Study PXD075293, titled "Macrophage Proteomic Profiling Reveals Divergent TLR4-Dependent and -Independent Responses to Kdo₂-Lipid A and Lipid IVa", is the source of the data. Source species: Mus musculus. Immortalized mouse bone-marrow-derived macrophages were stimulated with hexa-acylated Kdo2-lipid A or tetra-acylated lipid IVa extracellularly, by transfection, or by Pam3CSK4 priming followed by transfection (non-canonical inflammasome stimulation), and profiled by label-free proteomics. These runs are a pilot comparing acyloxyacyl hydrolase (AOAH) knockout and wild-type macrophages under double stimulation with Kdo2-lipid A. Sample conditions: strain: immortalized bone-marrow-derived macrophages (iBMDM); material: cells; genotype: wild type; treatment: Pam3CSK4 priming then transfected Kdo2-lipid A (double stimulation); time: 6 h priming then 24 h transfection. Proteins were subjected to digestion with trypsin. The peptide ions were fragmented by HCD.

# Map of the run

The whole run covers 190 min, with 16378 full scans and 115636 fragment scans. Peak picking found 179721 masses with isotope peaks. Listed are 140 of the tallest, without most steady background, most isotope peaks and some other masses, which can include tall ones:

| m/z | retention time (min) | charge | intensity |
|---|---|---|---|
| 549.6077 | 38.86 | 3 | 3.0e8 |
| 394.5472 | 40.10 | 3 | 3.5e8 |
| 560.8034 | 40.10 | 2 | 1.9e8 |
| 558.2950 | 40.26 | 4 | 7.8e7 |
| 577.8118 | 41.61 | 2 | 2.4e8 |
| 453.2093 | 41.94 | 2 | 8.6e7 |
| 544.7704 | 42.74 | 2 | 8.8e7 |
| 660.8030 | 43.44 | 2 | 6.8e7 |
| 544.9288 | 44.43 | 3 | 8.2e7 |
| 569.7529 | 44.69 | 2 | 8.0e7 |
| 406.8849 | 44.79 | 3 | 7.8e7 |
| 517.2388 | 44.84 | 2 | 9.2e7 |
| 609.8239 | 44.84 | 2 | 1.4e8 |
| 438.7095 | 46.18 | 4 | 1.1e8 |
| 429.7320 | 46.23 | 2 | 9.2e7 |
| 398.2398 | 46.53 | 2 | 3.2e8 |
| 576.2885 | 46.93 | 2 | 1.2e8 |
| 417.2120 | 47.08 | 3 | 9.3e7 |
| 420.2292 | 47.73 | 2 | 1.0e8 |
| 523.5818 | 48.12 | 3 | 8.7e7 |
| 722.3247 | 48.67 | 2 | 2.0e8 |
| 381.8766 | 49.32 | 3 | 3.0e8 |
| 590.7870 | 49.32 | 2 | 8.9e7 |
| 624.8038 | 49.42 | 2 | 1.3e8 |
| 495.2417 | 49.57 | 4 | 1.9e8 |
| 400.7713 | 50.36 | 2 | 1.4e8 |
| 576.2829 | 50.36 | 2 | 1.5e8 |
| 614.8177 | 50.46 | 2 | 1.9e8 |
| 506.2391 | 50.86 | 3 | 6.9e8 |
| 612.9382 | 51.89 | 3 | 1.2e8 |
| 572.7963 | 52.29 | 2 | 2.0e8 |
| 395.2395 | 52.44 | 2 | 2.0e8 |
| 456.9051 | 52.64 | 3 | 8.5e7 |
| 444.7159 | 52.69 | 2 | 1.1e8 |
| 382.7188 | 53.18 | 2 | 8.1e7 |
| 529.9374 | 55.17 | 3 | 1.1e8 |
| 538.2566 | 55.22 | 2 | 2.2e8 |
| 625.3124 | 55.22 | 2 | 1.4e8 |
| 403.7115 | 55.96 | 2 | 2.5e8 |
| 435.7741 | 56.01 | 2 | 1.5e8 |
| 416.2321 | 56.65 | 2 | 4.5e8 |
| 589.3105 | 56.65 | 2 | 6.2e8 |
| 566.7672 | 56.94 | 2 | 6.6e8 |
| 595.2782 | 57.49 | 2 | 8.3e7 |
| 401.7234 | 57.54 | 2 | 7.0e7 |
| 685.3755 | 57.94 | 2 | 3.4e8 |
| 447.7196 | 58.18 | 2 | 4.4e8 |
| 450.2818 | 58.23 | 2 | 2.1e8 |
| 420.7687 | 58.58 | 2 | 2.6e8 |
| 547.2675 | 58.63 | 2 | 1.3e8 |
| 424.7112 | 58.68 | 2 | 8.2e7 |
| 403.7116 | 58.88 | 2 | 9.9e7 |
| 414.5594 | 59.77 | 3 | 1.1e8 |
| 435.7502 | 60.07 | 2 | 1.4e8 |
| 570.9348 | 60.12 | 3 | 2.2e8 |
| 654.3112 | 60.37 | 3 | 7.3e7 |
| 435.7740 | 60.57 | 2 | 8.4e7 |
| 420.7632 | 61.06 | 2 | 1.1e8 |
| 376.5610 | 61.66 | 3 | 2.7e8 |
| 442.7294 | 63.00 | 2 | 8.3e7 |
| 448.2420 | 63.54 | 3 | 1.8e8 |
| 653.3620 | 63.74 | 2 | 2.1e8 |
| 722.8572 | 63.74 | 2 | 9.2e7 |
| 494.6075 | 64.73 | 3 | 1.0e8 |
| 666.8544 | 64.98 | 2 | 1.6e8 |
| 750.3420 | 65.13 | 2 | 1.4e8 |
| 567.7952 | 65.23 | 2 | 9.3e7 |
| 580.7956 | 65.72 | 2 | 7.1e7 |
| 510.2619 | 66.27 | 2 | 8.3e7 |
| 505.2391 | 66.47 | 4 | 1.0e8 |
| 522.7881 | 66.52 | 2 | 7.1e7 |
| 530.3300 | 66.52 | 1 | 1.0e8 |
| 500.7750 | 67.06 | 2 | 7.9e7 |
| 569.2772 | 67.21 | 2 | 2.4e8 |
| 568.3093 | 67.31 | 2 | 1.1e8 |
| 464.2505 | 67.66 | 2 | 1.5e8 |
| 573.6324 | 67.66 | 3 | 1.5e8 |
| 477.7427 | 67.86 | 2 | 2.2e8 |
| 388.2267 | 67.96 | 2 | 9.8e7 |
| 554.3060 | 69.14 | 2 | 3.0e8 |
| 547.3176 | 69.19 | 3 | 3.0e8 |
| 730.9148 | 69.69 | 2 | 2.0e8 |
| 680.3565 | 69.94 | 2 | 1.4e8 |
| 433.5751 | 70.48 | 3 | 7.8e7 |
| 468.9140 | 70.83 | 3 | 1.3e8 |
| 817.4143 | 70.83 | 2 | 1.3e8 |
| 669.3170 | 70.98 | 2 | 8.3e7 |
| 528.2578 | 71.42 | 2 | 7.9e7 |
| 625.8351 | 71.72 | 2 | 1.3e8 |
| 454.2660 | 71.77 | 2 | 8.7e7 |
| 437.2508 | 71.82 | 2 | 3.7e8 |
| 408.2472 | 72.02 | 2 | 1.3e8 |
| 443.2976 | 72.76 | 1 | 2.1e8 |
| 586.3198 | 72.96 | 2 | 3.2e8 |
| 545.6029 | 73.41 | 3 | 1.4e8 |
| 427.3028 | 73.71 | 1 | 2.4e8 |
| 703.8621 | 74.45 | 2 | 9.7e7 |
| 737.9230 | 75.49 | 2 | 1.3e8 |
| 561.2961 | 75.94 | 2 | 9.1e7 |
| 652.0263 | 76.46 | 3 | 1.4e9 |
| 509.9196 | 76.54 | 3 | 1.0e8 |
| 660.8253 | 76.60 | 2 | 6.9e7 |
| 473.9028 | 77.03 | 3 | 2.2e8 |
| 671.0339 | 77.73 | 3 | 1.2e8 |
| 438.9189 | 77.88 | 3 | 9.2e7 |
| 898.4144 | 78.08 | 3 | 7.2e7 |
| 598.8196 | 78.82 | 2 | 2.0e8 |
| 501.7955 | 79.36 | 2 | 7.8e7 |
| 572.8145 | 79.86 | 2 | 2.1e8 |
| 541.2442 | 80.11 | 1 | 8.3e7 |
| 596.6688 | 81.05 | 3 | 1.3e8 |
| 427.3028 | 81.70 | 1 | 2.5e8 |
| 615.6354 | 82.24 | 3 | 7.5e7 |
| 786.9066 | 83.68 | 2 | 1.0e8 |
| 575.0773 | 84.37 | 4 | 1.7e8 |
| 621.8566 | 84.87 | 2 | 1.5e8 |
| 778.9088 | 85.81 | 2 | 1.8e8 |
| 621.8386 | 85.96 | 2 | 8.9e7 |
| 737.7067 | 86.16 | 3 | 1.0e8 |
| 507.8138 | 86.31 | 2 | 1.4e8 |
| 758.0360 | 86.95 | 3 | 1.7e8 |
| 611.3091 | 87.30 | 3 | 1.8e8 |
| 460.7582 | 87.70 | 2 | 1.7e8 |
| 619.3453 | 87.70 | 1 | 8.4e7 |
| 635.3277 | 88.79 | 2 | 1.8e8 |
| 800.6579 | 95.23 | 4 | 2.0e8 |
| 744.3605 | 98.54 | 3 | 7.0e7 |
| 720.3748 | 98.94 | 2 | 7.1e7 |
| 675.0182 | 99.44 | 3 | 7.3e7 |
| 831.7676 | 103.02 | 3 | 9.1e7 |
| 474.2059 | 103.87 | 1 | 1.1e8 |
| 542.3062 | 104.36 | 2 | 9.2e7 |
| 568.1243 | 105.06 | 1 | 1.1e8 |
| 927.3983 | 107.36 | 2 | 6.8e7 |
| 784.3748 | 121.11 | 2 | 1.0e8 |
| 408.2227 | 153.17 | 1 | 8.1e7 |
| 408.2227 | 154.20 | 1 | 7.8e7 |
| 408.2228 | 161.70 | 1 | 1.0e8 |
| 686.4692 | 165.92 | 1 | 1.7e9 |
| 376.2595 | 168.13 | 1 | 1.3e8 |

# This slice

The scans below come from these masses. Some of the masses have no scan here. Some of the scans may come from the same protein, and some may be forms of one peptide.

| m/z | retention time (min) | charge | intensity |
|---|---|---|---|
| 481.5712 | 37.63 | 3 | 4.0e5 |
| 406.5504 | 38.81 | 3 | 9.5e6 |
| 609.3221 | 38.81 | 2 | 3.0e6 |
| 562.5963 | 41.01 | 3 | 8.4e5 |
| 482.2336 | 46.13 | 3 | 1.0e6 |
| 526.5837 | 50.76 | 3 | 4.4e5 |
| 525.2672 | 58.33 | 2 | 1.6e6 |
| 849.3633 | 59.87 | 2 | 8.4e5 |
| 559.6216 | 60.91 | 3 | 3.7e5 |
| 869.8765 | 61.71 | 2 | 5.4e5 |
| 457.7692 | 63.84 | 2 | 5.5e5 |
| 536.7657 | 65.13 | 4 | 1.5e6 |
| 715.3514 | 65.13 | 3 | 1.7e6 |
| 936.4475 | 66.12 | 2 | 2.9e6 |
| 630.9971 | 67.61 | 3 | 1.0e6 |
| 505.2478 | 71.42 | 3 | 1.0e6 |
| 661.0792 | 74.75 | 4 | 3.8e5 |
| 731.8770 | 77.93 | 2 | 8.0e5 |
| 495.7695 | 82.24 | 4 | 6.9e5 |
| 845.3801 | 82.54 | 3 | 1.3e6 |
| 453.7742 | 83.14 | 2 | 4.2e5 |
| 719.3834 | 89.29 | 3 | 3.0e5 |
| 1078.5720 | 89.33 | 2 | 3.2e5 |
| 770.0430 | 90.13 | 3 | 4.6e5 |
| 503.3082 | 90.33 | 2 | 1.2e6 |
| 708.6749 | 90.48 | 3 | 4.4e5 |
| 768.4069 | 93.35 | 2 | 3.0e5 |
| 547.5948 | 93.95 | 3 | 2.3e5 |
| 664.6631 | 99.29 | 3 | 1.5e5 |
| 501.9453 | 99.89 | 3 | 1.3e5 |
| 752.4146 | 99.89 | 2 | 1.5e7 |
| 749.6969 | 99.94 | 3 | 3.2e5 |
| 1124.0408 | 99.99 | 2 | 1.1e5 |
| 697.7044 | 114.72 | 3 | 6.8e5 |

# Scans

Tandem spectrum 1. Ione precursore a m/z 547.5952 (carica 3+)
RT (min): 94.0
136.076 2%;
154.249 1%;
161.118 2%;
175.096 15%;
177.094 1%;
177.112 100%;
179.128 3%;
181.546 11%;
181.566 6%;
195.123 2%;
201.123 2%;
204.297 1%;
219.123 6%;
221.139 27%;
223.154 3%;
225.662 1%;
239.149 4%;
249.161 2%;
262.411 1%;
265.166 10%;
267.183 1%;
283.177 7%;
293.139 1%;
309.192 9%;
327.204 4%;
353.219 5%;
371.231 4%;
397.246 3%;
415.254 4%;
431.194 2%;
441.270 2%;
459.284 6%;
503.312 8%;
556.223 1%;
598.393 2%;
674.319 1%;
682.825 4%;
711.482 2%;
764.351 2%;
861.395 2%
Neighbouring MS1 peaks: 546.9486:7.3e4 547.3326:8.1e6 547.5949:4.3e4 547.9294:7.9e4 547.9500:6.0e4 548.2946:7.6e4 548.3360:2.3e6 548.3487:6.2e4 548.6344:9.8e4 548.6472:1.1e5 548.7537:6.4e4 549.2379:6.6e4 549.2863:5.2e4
Labelled peaks: 136.076: imm. Y | 249.161: a2 | 431.194: y6^2+ | 682.825: y10^2+ | 764.351: y11^2+ | 861.395: y6
Rank 1: LYENFISEFEH(cam)R
Confidence in the match: very low
Other candidates: LYENFISEFE(cam)HR, very low; LYENFISE(cam)FEHR, very low

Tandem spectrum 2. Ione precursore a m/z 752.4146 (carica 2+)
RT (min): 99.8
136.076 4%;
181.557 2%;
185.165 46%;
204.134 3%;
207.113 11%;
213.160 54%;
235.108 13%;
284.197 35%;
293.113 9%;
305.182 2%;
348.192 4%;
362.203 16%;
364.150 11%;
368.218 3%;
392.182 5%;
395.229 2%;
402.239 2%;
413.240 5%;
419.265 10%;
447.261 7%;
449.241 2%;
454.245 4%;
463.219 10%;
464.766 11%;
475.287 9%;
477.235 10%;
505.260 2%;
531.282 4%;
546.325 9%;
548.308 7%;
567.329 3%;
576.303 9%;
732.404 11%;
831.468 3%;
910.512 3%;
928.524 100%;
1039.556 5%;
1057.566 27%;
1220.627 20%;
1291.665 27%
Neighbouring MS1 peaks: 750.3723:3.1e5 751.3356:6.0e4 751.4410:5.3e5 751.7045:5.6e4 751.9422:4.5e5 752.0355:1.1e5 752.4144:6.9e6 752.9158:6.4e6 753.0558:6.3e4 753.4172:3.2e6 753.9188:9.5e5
Labelled peaks: 185.165: a2 | 213.160: b2 | 284.197: b3 | 447.261: y4 | 531.282: y5-17 | 548.308: y5 | 1039.556: b9-18 | 1057.566: b9 | 1220.627: y10 | 1291.665: y11
Rank 1: VLAMRQAWTKSGR
Confidence in the match: high

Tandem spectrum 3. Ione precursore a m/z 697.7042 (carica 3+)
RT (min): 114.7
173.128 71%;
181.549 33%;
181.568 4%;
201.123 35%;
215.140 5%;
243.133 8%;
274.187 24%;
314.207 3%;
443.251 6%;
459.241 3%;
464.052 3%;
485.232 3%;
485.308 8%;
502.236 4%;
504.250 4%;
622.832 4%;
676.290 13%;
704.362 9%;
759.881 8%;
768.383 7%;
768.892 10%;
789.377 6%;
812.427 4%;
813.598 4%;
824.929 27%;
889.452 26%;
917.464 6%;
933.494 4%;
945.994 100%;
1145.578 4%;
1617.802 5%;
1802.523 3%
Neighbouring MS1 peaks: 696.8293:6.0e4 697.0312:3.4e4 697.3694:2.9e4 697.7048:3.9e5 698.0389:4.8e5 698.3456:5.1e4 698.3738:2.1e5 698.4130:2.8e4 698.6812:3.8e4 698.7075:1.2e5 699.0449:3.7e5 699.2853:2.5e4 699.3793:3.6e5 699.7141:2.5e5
Labelled peaks: 173.128: a2 | 201.123: b2 | 215.140: int. LE-28 | 243.133: int. LE | 274.187: y2 | 314.207: b3 | 443.251: b4 | 459.241: y8^2+ | 504.250: y4 | 622.832: y11^2+ | 676.290: y6 | 704.362: y12^2+ | 759.881: y13-17^2+ | 768.383: y13^2+ | 789.377: y7 | 824.929: y14^2+ | 889.452: y15^2+ | 917.464: y8 | 945.994: y16^2+ | 1145.578: y10
Rank 1: TVLELQYVLDKLGDDDVR
Confidence in the match: very high

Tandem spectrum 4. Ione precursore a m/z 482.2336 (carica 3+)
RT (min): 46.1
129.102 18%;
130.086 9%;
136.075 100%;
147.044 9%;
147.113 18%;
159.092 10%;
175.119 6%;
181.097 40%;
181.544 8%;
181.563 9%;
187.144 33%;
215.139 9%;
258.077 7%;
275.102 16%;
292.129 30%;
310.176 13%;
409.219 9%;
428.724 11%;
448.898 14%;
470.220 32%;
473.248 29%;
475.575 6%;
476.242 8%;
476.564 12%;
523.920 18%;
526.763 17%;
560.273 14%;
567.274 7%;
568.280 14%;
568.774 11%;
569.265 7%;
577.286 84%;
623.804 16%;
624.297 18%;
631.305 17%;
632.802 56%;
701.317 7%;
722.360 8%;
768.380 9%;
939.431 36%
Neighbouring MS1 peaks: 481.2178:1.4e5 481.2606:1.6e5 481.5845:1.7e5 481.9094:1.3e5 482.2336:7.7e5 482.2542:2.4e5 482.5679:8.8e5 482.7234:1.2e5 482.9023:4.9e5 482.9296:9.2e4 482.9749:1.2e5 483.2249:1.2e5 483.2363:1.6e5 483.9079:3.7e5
Labelled peaks: 129.102: y1-18 | 130.086: y1-17 | 136.075: imm. Y | 147.113: y1 | 187.144: int. TI-28 | 215.139: int. TI | 275.102: b2-17 | 292.129: b2 | 310.176: y2 | 470.220: y8^2+ | 476.564: parent-17^3+ | 526.763: y9^2+ | 560.273: y4 | 568.280: y10-18^2+ | 568.774: y10-17^2+ | 577.286: y10^2+ | 631.305: y5 | 632.802: y11-17^2+ | 939.431: y8
Rank 1: YQTIGNHASYYK
Confidence in the match: very high

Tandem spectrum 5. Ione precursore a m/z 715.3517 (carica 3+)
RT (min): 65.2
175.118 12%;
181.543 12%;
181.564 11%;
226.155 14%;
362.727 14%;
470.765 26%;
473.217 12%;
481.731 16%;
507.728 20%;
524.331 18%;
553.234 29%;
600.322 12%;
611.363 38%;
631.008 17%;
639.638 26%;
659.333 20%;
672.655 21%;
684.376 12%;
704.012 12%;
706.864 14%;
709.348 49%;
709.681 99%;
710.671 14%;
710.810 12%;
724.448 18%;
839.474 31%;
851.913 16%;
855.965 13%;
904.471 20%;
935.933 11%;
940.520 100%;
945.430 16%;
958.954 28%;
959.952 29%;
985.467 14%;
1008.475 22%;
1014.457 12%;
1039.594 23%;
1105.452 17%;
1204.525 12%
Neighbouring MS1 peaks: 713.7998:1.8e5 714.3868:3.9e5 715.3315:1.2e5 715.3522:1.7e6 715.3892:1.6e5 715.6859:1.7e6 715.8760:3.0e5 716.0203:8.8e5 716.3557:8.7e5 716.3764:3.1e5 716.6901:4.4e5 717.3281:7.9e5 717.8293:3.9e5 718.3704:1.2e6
Labelled peaks: 175.118: y1 | 226.155: b2 | 362.727: y6^2+ | 470.765: y8^2+ | 473.217: b10^2+ | 524.331: y4 | 553.234: b11^2+ | 611.363: y5 | 672.655: y19^3+ | 709.348: parent-18^3+ | 709.681: parent-17^3+ | 710.810: b14^2+ | 724.448: y6 | 839.474: y7 | 851.913: y16^2+ | 935.933: b18^2+ | 940.520: y8 | 945.430: b10 | 959.952: y18^2+ | 985.467: b19^2+ | 1008.475: y19^2+ | 1039.594: y9 | 1105.452: b11 | 1204.525: b12
Rank 1: KPTDGASSSNC(cam)VTDISHLVR
Confidence in the match: very high

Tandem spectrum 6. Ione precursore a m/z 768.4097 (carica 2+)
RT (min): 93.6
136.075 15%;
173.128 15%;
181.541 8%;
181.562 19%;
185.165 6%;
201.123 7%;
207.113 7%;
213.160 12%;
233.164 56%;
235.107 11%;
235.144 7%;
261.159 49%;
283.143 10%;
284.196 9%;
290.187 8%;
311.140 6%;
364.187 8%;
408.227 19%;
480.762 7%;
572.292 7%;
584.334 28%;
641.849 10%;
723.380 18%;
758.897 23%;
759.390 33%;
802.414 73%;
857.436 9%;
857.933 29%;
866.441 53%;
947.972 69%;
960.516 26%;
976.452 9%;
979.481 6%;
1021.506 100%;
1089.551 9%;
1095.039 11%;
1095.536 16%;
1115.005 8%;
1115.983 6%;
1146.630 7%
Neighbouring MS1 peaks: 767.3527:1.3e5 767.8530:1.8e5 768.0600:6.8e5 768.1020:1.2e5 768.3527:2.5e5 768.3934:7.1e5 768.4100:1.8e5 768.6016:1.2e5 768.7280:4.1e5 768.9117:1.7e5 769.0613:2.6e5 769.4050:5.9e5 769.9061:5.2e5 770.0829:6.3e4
Labelled peaks: 185.165: a2 | 213.160: b2 | 284.196: b3 | 759.390: parent-18^2+ | 802.414: b7 | 1089.551: b9
Rank 1: VLAM(diox)RQAWTKSGR
Confidence in the match: very low

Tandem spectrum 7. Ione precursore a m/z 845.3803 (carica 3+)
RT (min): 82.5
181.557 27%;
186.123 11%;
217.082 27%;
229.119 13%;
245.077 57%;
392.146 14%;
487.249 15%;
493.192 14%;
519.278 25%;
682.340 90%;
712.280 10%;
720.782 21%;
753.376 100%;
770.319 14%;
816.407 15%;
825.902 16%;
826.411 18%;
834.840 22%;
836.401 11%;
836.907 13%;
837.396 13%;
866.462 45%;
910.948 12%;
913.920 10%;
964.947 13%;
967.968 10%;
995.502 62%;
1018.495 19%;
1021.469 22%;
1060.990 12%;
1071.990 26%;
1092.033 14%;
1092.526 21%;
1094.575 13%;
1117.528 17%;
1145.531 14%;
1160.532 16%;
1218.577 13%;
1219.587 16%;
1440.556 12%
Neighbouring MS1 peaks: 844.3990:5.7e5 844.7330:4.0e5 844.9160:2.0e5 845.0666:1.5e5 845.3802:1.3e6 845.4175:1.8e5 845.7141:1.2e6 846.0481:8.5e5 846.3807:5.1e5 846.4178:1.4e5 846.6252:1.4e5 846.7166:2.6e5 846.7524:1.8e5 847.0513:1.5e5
Labelled peaks: 217.082: a2 | 229.119: int. EV | 245.077: b2 | 392.146: b3 | 493.192: b4 | 519.278: y5 | 682.340: y6 | 720.782: b12^2+ | 753.376: y7 | 770.319: b13^2+ | 834.840: b14^2+ | 866.462: y8 | 913.920: y16^2+ | 995.502: y9 | 1021.469: y18^2+ | 1071.990: y19^2+ | 1094.575: y10 | 1145.531: y20^2+ | 1440.556: b12
Rank 1: DEFTNTC(cam)P(ox)SDKEVEIAYSDVAK
Confidence in the match: very low

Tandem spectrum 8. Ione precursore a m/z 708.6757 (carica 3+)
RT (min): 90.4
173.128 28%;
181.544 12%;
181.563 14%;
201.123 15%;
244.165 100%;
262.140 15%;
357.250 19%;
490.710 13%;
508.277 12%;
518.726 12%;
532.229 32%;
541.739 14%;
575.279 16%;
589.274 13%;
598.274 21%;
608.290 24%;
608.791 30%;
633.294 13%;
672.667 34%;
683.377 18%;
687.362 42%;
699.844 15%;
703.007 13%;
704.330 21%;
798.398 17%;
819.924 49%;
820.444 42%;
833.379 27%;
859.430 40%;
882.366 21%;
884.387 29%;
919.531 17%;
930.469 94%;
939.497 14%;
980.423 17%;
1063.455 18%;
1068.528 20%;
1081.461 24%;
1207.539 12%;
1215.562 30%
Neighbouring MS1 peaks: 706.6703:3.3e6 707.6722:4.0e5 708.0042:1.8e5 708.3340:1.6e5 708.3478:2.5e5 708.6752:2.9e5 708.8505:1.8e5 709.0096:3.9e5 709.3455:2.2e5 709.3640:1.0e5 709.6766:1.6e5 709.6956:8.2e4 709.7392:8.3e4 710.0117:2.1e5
Labelled peaks: 244.165: y2 | 357.250: y3 | 490.710: b8^2+ | 532.229: b9-18^2+ | 633.294: b11^2+ | 704.330: b6 | 833.379: b7 | 859.430: y7 | 884.387: b15^2+ | 930.469: y8 | 1063.455: b9-18 | 1081.461: b9
Rank 1: RFLDGDEM(ox)TLADC(cam)NLLPK
Confidence in the match: high
Apparently also in the isolation window: TVM(ox)ENFVAFVDK/2 at m/z 708.35, with 201.123: b2 | 262.140: y2 | 508.277: y4 | 939.497: y8 | 1068.528: y9 | 1215.562: y10

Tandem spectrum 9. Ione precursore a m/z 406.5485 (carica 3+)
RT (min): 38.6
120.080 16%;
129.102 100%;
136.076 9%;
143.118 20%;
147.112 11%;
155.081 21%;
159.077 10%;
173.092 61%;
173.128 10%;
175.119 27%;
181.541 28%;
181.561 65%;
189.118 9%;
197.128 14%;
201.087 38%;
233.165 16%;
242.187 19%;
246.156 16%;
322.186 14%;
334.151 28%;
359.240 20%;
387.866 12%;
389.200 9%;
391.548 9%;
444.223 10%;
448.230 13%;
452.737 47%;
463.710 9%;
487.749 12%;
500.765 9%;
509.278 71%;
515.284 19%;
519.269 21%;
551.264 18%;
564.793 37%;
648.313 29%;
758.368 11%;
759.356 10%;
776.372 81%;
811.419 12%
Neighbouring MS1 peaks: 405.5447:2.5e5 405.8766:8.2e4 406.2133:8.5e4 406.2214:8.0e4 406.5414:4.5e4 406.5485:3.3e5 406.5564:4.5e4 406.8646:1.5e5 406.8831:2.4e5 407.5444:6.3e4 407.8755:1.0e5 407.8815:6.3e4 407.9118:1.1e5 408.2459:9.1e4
Labelled peaks: 173.092: a2 | 175.119: y1 | 201.087: b2 | 242.187: int. LK | 246.156: y2 | 359.240: y3 | 444.223: y7-17^2+ | 452.737: y7^2+ | 500.765: y8-17^2+ | 509.278: y8^2+ | 519.269: y4 | 564.793: y9-18^2+ | 648.313: y5 | 758.368: y6-18 | 776.372: y6
Rank 1: AELKQEC(cam)LAR
Confidence in the match: very high

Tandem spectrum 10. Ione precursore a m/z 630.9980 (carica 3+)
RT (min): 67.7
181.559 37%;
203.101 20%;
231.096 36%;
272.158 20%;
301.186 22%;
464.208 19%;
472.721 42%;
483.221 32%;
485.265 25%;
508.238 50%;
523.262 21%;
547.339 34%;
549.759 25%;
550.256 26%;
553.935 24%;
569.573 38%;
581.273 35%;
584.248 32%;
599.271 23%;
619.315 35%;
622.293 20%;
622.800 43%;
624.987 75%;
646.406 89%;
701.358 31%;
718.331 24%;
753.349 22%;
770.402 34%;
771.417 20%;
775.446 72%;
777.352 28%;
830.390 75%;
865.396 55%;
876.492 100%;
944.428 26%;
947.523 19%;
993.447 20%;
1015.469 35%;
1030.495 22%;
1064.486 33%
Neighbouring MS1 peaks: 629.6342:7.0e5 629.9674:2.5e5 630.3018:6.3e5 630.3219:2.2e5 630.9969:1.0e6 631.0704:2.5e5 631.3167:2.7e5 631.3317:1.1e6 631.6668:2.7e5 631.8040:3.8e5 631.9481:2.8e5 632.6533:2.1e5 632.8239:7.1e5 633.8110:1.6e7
Labelled peaks: 203.101: int. TE-28 | 231.096: int. TE | 464.208: b9-17^2+ | 472.721: b9^2+ | 508.238: b10^2+ | 547.339: y5 | 549.759: b11-18^2+ | 550.256: b11-18^2+ iso1 | 624.987: parent-18^3+ | 646.406: y6 | 701.358: b7 | 775.446: y7 | 830.390: b8 | 876.492: y8 | 944.428: b9 | 947.523: y9 | 1015.469: b10
Rank 1: SSLRGEAENATEVSTVLK
Confidence in the match: high

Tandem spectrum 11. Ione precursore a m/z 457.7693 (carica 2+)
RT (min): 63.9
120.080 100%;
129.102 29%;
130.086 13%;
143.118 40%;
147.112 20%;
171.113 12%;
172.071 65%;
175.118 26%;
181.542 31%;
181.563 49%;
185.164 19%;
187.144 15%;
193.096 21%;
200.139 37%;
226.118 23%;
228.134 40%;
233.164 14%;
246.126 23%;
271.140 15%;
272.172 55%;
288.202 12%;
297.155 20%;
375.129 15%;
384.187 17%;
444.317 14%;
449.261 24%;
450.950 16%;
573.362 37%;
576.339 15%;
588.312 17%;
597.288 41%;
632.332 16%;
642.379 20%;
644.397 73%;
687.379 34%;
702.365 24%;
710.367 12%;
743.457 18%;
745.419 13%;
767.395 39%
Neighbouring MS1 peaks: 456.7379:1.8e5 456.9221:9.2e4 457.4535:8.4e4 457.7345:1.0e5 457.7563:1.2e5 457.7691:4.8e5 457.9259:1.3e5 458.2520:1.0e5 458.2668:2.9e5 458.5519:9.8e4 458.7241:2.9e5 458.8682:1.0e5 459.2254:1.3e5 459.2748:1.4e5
Labelled peaks: 129.102: y1-18 | 130.086: y1-17 | 147.112: y1 | 172.071: b2 | 271.140: b3 | 444.317: y4 | 573.362: y5 | 644.397: y6
Rank 1: GNVAELALK
Confidence in the match: very high

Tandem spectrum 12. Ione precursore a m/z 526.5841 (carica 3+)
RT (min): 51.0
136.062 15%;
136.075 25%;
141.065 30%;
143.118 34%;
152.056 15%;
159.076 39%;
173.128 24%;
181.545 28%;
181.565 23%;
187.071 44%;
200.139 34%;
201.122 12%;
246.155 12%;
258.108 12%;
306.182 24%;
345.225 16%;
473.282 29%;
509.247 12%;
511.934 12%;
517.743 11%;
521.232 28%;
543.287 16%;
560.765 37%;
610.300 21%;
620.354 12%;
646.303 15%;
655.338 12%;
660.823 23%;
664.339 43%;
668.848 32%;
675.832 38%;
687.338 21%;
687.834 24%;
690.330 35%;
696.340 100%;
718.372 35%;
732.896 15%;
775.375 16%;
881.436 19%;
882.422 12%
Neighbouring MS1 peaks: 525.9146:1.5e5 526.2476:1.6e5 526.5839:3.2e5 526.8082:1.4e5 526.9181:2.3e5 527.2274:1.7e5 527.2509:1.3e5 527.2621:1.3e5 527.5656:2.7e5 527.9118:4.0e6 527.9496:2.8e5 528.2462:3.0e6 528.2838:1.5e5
Labelled peaks: 159.076: a2 | 187.071: b2 | 246.155: y2 | 258.108: b3 | 345.225: y3 | 473.282: y4 | 560.765: y9^2+ | 610.300: y10^2+ | 620.354: y5 | 660.823: y11^2+ | 664.339: y12-64^2+ | 687.338: y12-18^2+ | 687.834: y12-17^2+ | 696.340: y12^2+
Rank 1: GEATVHM(ox)DTFQVAR
Confidence in the match: very high

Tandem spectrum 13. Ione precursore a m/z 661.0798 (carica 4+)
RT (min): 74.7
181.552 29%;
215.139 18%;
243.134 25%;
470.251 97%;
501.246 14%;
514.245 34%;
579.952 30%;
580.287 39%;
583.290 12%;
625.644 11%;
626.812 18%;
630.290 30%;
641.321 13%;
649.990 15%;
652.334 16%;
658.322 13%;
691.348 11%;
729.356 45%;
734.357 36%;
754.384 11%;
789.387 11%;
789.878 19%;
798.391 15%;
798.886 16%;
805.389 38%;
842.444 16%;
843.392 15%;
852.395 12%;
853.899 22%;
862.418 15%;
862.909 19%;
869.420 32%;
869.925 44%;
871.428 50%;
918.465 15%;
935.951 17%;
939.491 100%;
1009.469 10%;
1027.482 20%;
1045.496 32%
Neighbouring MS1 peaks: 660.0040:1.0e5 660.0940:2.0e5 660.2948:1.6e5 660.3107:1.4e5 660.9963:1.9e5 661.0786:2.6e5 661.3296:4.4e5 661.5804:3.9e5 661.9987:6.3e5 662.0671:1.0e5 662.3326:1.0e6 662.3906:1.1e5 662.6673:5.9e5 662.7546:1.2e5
Labelled peaks: 583.290: y11^2+ | 626.812: y12^2+ | 658.322: b6 | 734.357: y14^2+ | 789.387: y22^3+ | 789.878: y15-17^2+ | 798.391: y15^2+ | 798.886: y15^2+ iso1 | 805.389: b7 | 853.899: y16-17^2+ | 862.418: y16^2+ | 918.465: b8
Rank 1: M(ox)KDVPAFLQQSQSSGPGQAAVWHR
Confidence in the match: high
Apparently also in the isolation window: LEAYHTQTTPLVEYYR/3 at m/z 662.00, with 243.134: b2 | 501.246: y3 | 630.290: y4 | 729.356: y5 | 842.444: y6 | 939.491: y7 | 1045.496: b9

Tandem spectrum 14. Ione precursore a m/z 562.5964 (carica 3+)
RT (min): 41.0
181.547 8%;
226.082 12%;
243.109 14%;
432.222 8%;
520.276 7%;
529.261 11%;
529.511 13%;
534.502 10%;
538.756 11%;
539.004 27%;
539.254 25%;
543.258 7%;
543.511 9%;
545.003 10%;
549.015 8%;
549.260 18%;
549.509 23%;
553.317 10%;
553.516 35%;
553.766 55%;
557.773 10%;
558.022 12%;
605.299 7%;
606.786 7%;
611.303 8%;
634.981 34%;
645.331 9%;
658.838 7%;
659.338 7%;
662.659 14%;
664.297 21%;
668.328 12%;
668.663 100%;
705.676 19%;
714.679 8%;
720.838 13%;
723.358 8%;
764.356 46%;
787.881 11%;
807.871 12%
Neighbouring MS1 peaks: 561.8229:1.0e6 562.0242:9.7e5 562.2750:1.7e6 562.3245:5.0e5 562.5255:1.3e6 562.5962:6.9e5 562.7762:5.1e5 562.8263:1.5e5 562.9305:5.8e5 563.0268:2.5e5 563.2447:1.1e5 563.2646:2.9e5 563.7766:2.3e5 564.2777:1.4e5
Labelled peaks: 432.222: y3 | 606.786: y11^2+ | 645.331: y6 | 664.297: y12^2+ | 720.838: y13^2+ | 764.356: y14^2+ | 807.871: y15^2+
Rank 1: ASSLDAHEETGGVEQR
Confidence in the match: high

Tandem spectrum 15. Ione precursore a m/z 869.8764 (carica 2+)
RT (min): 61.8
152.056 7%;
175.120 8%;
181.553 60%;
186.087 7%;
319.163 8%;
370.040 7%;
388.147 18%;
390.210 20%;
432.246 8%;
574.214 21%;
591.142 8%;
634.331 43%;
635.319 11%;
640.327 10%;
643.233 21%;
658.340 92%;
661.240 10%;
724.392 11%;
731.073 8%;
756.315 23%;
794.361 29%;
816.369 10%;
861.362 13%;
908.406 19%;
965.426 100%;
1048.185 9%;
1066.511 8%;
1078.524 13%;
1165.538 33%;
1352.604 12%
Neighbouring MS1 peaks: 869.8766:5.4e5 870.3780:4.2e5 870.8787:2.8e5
Labelled peaks: 175.120: y1 | 186.087: b2 | 388.147: b4 | 390.210: y3 | 574.214: b6 | 634.331: y5 | 643.233: b7-18 | 661.240: b7 | 756.315: b8-18 | 794.361: y6 | 861.362: parent-17^2+ | 908.406: y7 | 965.426: y8 | 1165.538: y10
Rank 1: (cam)-AGSDGESIGNC(cam)PFSQR
Confidence in the match: moderate

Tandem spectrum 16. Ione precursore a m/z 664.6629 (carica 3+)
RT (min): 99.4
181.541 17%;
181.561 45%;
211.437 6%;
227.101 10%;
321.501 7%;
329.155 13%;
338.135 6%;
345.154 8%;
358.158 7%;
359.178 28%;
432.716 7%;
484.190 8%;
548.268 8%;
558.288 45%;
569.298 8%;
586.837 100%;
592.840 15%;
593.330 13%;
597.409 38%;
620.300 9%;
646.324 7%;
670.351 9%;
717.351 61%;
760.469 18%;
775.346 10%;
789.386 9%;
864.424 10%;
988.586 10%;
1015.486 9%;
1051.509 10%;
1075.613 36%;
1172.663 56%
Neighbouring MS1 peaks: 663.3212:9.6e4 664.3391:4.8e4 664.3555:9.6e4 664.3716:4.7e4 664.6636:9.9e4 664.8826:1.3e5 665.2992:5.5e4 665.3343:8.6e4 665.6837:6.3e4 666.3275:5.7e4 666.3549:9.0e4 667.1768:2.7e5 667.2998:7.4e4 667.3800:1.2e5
Labelled peaks: 359.178: y7^2+ | 432.716: y8^2+ | 620.300: y6 | 717.351: y7 | 789.386: b7 | 864.424: y8 | 1015.486: b9
Rank 1: AM(ox)NLTLEPEIFPAATDSR
Confidence in the match: high

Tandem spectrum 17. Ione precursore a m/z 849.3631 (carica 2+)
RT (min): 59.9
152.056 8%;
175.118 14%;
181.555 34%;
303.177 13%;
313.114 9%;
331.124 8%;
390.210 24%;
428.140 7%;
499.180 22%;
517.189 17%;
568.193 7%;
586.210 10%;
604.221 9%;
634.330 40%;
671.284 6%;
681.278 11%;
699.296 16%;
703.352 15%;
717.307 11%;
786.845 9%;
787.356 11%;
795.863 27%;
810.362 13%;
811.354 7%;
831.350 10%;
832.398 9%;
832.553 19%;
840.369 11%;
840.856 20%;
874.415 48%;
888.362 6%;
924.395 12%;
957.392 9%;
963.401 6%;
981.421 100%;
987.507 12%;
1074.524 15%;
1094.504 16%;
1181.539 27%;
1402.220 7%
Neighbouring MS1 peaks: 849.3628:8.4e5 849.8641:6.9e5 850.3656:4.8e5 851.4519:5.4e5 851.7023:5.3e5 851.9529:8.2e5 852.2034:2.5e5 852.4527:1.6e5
Labelled peaks: 175.118: y1 | 303.177: y2 | 313.114: b4-18 | 331.124: b4 | 390.210: y3 | 499.180: b6-18 | 517.189: b6 | 586.210: b7-18 | 604.221: b7 | 699.296: b8-18 | 717.307: b8 | 810.362: y6 | 840.369: parent-18^2+ | 840.856: parent-17^2+ | 888.362: b10 | 924.395: y7 | 963.401: y8-18 | 981.421: y8 | 1094.504: y9 | 1181.539: y10
Rank 1: AGSDGESIGNC(cam)P(ox)FSQR
Confidence in the match: low

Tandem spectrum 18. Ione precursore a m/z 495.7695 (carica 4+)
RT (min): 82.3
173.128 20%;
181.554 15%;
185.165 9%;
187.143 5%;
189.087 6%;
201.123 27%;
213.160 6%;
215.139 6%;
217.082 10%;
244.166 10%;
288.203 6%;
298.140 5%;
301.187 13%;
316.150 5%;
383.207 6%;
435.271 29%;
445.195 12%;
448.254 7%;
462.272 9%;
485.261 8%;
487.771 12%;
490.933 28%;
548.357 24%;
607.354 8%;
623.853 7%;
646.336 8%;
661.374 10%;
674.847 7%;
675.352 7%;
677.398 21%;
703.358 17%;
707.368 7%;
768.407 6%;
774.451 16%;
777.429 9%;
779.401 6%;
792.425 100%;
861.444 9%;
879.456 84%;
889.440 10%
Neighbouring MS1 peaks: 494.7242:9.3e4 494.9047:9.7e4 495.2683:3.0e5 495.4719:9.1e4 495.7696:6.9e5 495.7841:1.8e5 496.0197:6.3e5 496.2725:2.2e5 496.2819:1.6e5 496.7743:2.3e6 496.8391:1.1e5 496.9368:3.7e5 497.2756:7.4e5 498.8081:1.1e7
Labelled peaks: 185.165: a2 | 213.160: b2 | 244.166: y2 | 462.272: y4 | 646.336: b11^2+ | 703.358: b12^2+
Rank 1: VIDKDGIH(cam)NLENIAFPK
Confidence in the match: very low
Other candidates: VIDK(cam)DGIHNLENIAFPK, very low; VIDKDGIHNLE(cam)NIAFPK, very low

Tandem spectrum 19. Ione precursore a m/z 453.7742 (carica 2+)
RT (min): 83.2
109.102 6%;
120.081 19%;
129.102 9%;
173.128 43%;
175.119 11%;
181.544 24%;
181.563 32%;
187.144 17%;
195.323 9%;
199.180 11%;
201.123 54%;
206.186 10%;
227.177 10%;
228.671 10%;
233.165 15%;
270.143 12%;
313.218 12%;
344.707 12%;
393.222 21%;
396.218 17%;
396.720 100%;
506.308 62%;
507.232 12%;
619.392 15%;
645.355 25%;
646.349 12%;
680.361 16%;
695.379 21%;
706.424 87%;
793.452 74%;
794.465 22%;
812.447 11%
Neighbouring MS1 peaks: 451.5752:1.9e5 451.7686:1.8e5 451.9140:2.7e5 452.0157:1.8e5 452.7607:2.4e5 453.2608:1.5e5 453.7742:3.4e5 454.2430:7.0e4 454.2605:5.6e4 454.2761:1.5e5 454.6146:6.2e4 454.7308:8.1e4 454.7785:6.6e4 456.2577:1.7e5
Labelled peaks: 120.081: imm. F | 173.128: a2 | 175.119: y1 | 199.180: int. IL-28 | 201.123: b2 | 227.177: int. IL | 270.143: b3-18 | 344.707: y6-18^2+ | 393.222: y3 | 506.308: y4 | 619.392: y5 | 706.424: y6 | 793.452: y7
Rank 1: ISSILAFR
Confidence in the match: very high

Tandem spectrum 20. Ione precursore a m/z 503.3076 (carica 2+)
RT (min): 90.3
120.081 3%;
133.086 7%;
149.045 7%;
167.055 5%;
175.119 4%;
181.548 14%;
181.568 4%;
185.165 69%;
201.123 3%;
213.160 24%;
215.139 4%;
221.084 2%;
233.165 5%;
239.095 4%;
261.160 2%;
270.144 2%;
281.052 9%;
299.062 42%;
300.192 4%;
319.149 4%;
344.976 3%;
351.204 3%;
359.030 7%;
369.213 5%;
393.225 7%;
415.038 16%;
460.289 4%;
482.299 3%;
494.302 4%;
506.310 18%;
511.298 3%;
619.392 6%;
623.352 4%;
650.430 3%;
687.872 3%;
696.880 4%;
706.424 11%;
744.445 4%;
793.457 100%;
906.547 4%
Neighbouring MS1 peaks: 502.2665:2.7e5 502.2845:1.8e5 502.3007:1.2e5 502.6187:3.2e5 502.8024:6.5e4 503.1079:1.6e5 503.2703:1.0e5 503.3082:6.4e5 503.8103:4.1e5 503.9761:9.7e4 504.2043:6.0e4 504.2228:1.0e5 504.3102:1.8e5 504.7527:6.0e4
Compared with scan 19, this peptide measures about 99.07 Da heavier. Recurring here: scan 19's y1, y3, y4, y5, y6 and y7. Shifted by that mass: scan 19's b2 to 300.192 (b3 here).
Labelled peaks: 120.081: imm. F | 175.119: y1 | 185.165: a2 | 201.123: int. IS | 213.160: b2 | 300.192: b3 | 369.213: b4-18 | 393.225: y3 | 482.299: b5-18 | 494.302: parent-18^2+ | 506.310: y4 | 619.392: y5 | 706.424: y6 | 793.457: y7 | 906.547: y8
Rank 1: VISSILAFR
Confidence in the match: very high

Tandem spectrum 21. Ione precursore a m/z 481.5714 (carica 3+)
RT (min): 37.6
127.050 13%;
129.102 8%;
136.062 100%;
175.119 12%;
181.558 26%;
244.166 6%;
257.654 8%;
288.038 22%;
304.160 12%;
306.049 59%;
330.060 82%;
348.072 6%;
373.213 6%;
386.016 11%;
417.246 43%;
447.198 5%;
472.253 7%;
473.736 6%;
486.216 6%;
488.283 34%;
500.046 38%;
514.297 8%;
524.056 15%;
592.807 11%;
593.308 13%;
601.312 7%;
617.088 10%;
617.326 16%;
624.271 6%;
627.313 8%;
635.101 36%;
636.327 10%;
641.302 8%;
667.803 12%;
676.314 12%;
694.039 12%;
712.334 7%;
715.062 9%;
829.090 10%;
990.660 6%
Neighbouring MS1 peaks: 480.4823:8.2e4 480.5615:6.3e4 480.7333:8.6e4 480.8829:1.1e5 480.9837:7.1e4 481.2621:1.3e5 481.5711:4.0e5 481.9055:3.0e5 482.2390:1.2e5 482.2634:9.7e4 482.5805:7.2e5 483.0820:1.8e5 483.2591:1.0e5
Labelled peaks: 175.119: y1 | 304.160: y2 | 417.246: y3 | 488.283: y4 | 592.807: y10^2+ | 593.308: y10^2+ iso1 | 617.326: y5 | 624.271: b5-17 | 627.313: y11-18^2+ | 636.327: y11^2+ | 641.302: b5 | 712.334: b6
Rank 1: (cam)-NSRPEANEALER
Confidence in the match: moderate

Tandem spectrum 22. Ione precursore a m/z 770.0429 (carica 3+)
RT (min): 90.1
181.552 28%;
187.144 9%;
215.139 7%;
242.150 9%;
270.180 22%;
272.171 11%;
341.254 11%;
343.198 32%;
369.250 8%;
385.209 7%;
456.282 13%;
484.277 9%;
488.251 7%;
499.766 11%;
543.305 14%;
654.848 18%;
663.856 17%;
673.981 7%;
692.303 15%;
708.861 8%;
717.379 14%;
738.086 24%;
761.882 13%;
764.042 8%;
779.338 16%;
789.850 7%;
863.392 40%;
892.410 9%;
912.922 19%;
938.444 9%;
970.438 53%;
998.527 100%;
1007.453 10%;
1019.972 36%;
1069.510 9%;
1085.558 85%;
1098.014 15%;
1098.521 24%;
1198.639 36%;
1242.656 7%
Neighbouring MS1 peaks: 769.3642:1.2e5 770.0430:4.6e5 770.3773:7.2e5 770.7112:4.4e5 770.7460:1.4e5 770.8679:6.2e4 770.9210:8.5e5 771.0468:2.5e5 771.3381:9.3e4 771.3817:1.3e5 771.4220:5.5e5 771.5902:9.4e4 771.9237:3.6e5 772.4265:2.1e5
Labelled peaks: 270.180: b3 | 341.254: a4 | 369.250: b4 | 484.277: b5 | 488.251: y4 | 692.303: y6 | 708.861: b13^2+ | 764.042: parent-18^3+ | 779.338: y7 | 789.850: y14^2+ | 863.392: y15^2+ | 892.410: y8 | 912.922: y16^2+ | 938.444: y17-64^2+ | 970.438: y17^2+ | 1007.453: y9 | 1019.972: y18^2+ | 1069.510: y19^2+ | 1098.014: y20^2+ | 1098.521: y20^2+ iso1
Rank 1: LGVVDVFQEDKADLSGM(ox)SPER
Confidence in the match: very high
Apparently also in the isolation window: TLQISPLDNGDLVR/2 at m/z 770.92, with 215.139: b2 | 343.198: b3 | 456.282: b4 | 998.527: y9 | 1085.558: y10 | 1198.639: y11

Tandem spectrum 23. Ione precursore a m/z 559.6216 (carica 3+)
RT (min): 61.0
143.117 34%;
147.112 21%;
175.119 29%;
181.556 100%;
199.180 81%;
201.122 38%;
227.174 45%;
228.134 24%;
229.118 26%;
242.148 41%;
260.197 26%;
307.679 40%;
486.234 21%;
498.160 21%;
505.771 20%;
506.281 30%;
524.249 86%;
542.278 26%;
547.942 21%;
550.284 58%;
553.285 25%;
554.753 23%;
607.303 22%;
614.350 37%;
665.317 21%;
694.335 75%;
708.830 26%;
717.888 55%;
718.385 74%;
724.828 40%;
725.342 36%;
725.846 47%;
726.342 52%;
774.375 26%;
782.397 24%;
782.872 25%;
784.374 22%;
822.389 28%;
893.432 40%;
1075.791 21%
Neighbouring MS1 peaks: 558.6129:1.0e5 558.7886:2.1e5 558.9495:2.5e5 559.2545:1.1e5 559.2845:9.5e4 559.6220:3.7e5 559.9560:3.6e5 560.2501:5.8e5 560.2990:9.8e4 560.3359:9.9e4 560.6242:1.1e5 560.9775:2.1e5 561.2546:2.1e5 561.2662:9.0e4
Labelled peaks: 147.112: y1 | 199.180: a2 | 227.174: b2 | 260.197: y2 | 694.335: y6 | 725.846: y13^2+ | 726.342: y13^2+ iso1 | 782.397: y14^2+ | 822.389: y7 | 893.432: y8
Rank 1: ILKDEGQAQGDFDIK
Confidence in the match: very high

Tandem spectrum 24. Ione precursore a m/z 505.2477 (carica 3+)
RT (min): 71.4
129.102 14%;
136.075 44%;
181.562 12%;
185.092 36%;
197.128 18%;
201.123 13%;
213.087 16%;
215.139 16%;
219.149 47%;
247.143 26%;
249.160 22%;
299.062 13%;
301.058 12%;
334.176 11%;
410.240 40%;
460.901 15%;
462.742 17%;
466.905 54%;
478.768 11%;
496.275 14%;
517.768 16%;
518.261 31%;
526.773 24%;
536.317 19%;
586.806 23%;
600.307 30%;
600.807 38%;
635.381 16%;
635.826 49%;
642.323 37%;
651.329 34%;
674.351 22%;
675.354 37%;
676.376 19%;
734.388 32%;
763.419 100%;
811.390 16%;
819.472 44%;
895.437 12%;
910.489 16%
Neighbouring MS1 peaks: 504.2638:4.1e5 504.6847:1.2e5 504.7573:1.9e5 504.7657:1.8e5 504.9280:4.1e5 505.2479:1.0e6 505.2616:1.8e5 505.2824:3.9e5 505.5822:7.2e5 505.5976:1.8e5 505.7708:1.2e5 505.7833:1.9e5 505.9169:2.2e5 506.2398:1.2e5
Labelled peaks: 185.092: a2 | 213.087: b2 | 410.240: y7^2+ | 466.905: y12^3+ | 478.768: y8^2+ | 536.317: y4 | 586.806: y10^2+ | 635.381: y5 | 642.323: y11-18^2+ | 651.329: y11^2+ | 819.472: y7
Rank 1: DPESEHPSVTLFR
Confidence in the match: very high

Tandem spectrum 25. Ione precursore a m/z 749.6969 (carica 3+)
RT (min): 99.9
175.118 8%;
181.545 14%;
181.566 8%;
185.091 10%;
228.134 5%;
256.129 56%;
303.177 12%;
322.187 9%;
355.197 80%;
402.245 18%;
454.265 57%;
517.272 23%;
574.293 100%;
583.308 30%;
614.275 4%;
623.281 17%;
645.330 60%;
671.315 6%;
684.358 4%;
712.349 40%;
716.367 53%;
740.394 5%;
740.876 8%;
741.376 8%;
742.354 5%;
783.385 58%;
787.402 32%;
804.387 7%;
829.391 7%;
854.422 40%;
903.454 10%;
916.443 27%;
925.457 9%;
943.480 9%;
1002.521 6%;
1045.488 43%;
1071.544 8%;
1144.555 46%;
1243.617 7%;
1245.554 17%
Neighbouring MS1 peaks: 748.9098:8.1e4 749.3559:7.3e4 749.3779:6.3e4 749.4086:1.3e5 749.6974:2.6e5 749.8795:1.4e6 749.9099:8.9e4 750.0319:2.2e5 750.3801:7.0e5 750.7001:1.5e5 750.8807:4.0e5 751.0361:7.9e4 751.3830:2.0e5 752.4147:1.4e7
Labelled peaks: 175.118: y1 | 322.187: y2 | 614.275: y11-18^2+ | 623.281: y11^2+ | 671.315: y5 | 742.354: y6 | 804.387: b8 | 903.454: b9 | 1002.521: b10 | 1245.554: y11
Rank 1: LEGGVAYNVVPATM(ox)SASFDFR
Confidence in the match: high

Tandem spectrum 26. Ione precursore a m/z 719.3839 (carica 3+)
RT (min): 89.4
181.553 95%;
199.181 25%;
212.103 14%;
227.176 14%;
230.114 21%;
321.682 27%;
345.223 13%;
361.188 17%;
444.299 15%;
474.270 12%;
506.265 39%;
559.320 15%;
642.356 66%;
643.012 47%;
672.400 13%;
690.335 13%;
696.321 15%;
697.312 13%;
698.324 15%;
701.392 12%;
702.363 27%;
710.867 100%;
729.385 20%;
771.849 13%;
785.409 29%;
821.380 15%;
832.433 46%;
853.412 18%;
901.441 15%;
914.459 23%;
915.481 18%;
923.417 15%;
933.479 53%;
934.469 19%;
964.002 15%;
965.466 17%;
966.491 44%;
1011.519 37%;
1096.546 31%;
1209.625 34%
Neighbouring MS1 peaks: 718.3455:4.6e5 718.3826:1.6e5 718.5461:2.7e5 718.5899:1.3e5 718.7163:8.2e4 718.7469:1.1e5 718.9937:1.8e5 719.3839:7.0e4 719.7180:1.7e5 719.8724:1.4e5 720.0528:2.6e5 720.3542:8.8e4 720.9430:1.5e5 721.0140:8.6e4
Labelled peaks: 199.181: a2 | 212.103: int. ATG-18 | 227.176: b2 | 230.114: int. ATG | 321.682: y6^2+ | 506.265: y10^2+ | 642.356: y6 | 702.363: y14^2+ | 729.385: y7 | 914.459: y9 | 1011.519: y10
Rank 1: LIPSAVATGTFSPNASPGAEIR
Confidence in the match: high

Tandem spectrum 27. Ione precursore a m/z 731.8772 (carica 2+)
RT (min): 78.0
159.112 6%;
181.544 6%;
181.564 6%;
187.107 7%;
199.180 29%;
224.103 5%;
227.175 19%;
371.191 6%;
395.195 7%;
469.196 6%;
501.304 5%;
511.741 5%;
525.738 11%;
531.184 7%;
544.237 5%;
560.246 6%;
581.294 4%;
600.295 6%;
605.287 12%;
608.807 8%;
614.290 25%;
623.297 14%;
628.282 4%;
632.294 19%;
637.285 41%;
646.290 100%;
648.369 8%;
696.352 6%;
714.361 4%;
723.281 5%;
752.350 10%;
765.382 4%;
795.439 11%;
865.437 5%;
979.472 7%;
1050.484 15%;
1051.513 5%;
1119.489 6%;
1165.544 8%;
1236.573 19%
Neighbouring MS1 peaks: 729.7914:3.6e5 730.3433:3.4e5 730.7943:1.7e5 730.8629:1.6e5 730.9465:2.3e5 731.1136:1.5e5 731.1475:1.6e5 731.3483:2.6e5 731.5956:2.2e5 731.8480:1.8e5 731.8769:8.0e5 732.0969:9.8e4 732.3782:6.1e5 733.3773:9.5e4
Labelled peaks: 199.180: a2 | 227.175: b2 | 371.191: int. LADA | 395.195: y3 | 581.294: b6-17 | 605.287: y5-18 | 623.297: y5 | 752.350: y6 | 865.437: y7 | 979.472: y8 | 1051.513: b10-17 | 1165.544: y10 | 1236.573: y11
Rank 1: LLADANLEEVTM(ox)K
Confidence in the match: very high

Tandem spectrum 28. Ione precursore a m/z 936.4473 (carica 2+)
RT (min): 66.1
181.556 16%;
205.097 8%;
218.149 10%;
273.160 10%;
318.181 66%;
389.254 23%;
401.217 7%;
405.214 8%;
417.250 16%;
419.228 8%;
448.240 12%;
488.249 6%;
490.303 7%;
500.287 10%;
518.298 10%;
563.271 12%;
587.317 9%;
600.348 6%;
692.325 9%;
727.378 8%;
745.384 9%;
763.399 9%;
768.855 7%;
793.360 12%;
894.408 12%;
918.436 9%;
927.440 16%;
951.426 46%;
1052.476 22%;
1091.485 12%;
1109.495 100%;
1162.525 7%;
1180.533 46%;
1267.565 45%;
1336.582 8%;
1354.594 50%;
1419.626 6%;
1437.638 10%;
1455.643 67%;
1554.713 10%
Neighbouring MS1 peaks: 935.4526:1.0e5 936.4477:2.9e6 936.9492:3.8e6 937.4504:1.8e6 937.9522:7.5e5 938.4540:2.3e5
Labelled peaks: 205.097: b2 | 218.149: y2 | 318.181: b3 | 389.254: a4 | 417.250: b4 | 448.240: y4 | 490.303: a5 | 500.287: b5-18 | 518.298: b5 | 563.271: y5 | 587.317: b6-18 | 745.384: b8-18 | 763.399: b8 | 768.855: y16-18^2+ | 793.360: y7 | 894.408: y8 | 927.440: parent-18^2+ | 951.426: y9 | 1052.476: y10 | 1091.485: y11-18 | 1109.495: y11 | 1162.525: y12-18 | 1180.533: y12 | 1267.565: y13 | 1336.582: y14-18 | 1354.594: y14 | 1437.638: y15-18 | 1455.643: y15 | 1554.713: y16
Rank 1: FGIVTSSAGTGTTEDTEAK
Confidence in the match: very high

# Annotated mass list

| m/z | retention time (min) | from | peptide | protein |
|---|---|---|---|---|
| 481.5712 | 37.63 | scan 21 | (cam)-NSRPEANEALER (uncertain) | Clic4, if the peptide is right |
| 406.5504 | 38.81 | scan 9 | AELKQEC(cam)LAR | Sarnp |
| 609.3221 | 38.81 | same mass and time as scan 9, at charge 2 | AELKQEC(cam)LAR | Sarnp |
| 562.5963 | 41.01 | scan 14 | ASSLDAHEETGGVEQR | Ppp4r1 |
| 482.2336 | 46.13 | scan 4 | YQTIGNHASYYK | Psmd13 |
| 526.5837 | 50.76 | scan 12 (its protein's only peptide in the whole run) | GEATVHM(ox)DTFQVAR | Pid1 (rests on one peptide) |
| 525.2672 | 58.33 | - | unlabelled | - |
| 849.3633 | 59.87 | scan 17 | AGSDGESIGNC(cam)P(ox)FSQR (uncertain) | Clic4, if the peptide is right |
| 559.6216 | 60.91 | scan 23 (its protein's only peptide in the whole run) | ILKDEGQAQGDFDIK | Tdrd7 (rests on one peptide) |
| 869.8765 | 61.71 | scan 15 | (cam)-AGSDGESIGNC(cam)PFSQR (uncertain) | Clic4, if the peptide is right |
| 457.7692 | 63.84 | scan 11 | GNVAELALK | Nasp |
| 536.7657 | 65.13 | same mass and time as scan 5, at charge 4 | KPTDGASSSNC(cam)VTDISHLVR | Nasp |
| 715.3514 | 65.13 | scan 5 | KPTDGASSSNC(cam)VTDISHLVR | Nasp |
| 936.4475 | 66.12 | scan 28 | FGIVTSSAGTGTTEDTEAK | Sarnp |
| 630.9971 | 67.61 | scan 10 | SSLRGEAENATEVSTVLK | Pkn1 |
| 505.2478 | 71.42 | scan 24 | DPESEHPSVTLFR | Acy1 |
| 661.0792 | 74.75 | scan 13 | M(ox)KDVPAFLQQSQSSGPGQAAVWHR | Psmd13 |
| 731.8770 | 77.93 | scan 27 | LLADANLEEVTM(ox)K | Dek |
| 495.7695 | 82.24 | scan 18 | VIDKDGIH(cam)NLENIAFPK (only a guess) | Psmb2, if the peptide is right |
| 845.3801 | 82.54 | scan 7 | DEFTNTC(cam)P(ox)SDKEVEIAYSDVAK (only a guess) | Clic4, if the peptide is right |
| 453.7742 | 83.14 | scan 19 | ISSILAFR | Acy1 |
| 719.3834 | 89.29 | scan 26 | LIPSAVATGTFSPNASPGAEIR | Pkn1 |
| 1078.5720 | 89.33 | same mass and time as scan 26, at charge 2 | LIPSAVATGTFSPNASPGAEIR | Pkn1 |
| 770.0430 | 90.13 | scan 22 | LGVVDVFQEDKADLSGM(ox)SPER | Serpinb9 |
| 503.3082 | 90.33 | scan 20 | VISSILAFR | Acy1 |
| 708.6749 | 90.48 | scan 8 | RFLDGDEM(ox)TLADC(cam)NLLPK | Clic4 |
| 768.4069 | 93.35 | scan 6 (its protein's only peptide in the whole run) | VLAM(diox)RQAWTKSGR (only a guess) | Tpst2, if the peptide is right (rests on one peptide) |
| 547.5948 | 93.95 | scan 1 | LYENFISEFEH(cam)R (only a guess) | Psmd13, if the peptide is right |
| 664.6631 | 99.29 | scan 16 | AM(ox)NLTLEPEIFPAATDSR | Acy1 |
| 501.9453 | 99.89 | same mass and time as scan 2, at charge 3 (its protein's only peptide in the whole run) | VLAMRQAWTKSGR | Tpst2 (rests on one peptide) |
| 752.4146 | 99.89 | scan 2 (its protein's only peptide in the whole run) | VLAMRQAWTKSGR | Tpst2 (rests on one peptide) |
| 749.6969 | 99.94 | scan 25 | LEGGVAYNVVPATM(ox)SASFDFR | Acy1 |
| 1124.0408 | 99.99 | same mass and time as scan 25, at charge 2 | LEGGVAYNVVPATM(ox)SASFDFR | Acy1 |
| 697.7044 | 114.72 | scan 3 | TVLELQYVLDKLGDDDVR | Caprin1 |

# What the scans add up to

- Scans 4 and 13: 2 peptides of 26S proteasome non-ATPase regulatory subunit 13 (Psmd13, Q9WVJ2). These scans cover residues 1-24 and 163-174 of its 376 residues. Scan 1 may belong here too.
- Scans 5 and 11: 2 peptides of Nuclear autoantigenic sperm protein (Nasp, Q99MD9). These scans cover residues 649-657 and 684-703 of its 773 residues.
- Scans 9 and 28: 2 peptides of SAP domain-containing ribonucleoprotein (Sarnp, Q9D1J3). These scans cover residues 14-23 and 181-199 of its 210 residues.
- Scans 10 and 26: 2 peptides of Serine/threonine-protein kinase N1 (Pkn1, P70268). These scans cover residues 382-399 and 525-546 of its 946 residues.
- Scans 16, 19, 20, 24 and 25: 5 peptides of Aminoacylase-1 (Acy1, Q99JW2). These scans cover residues 5-17, 222-230, 256-276 and 333-350 of its 408 residues.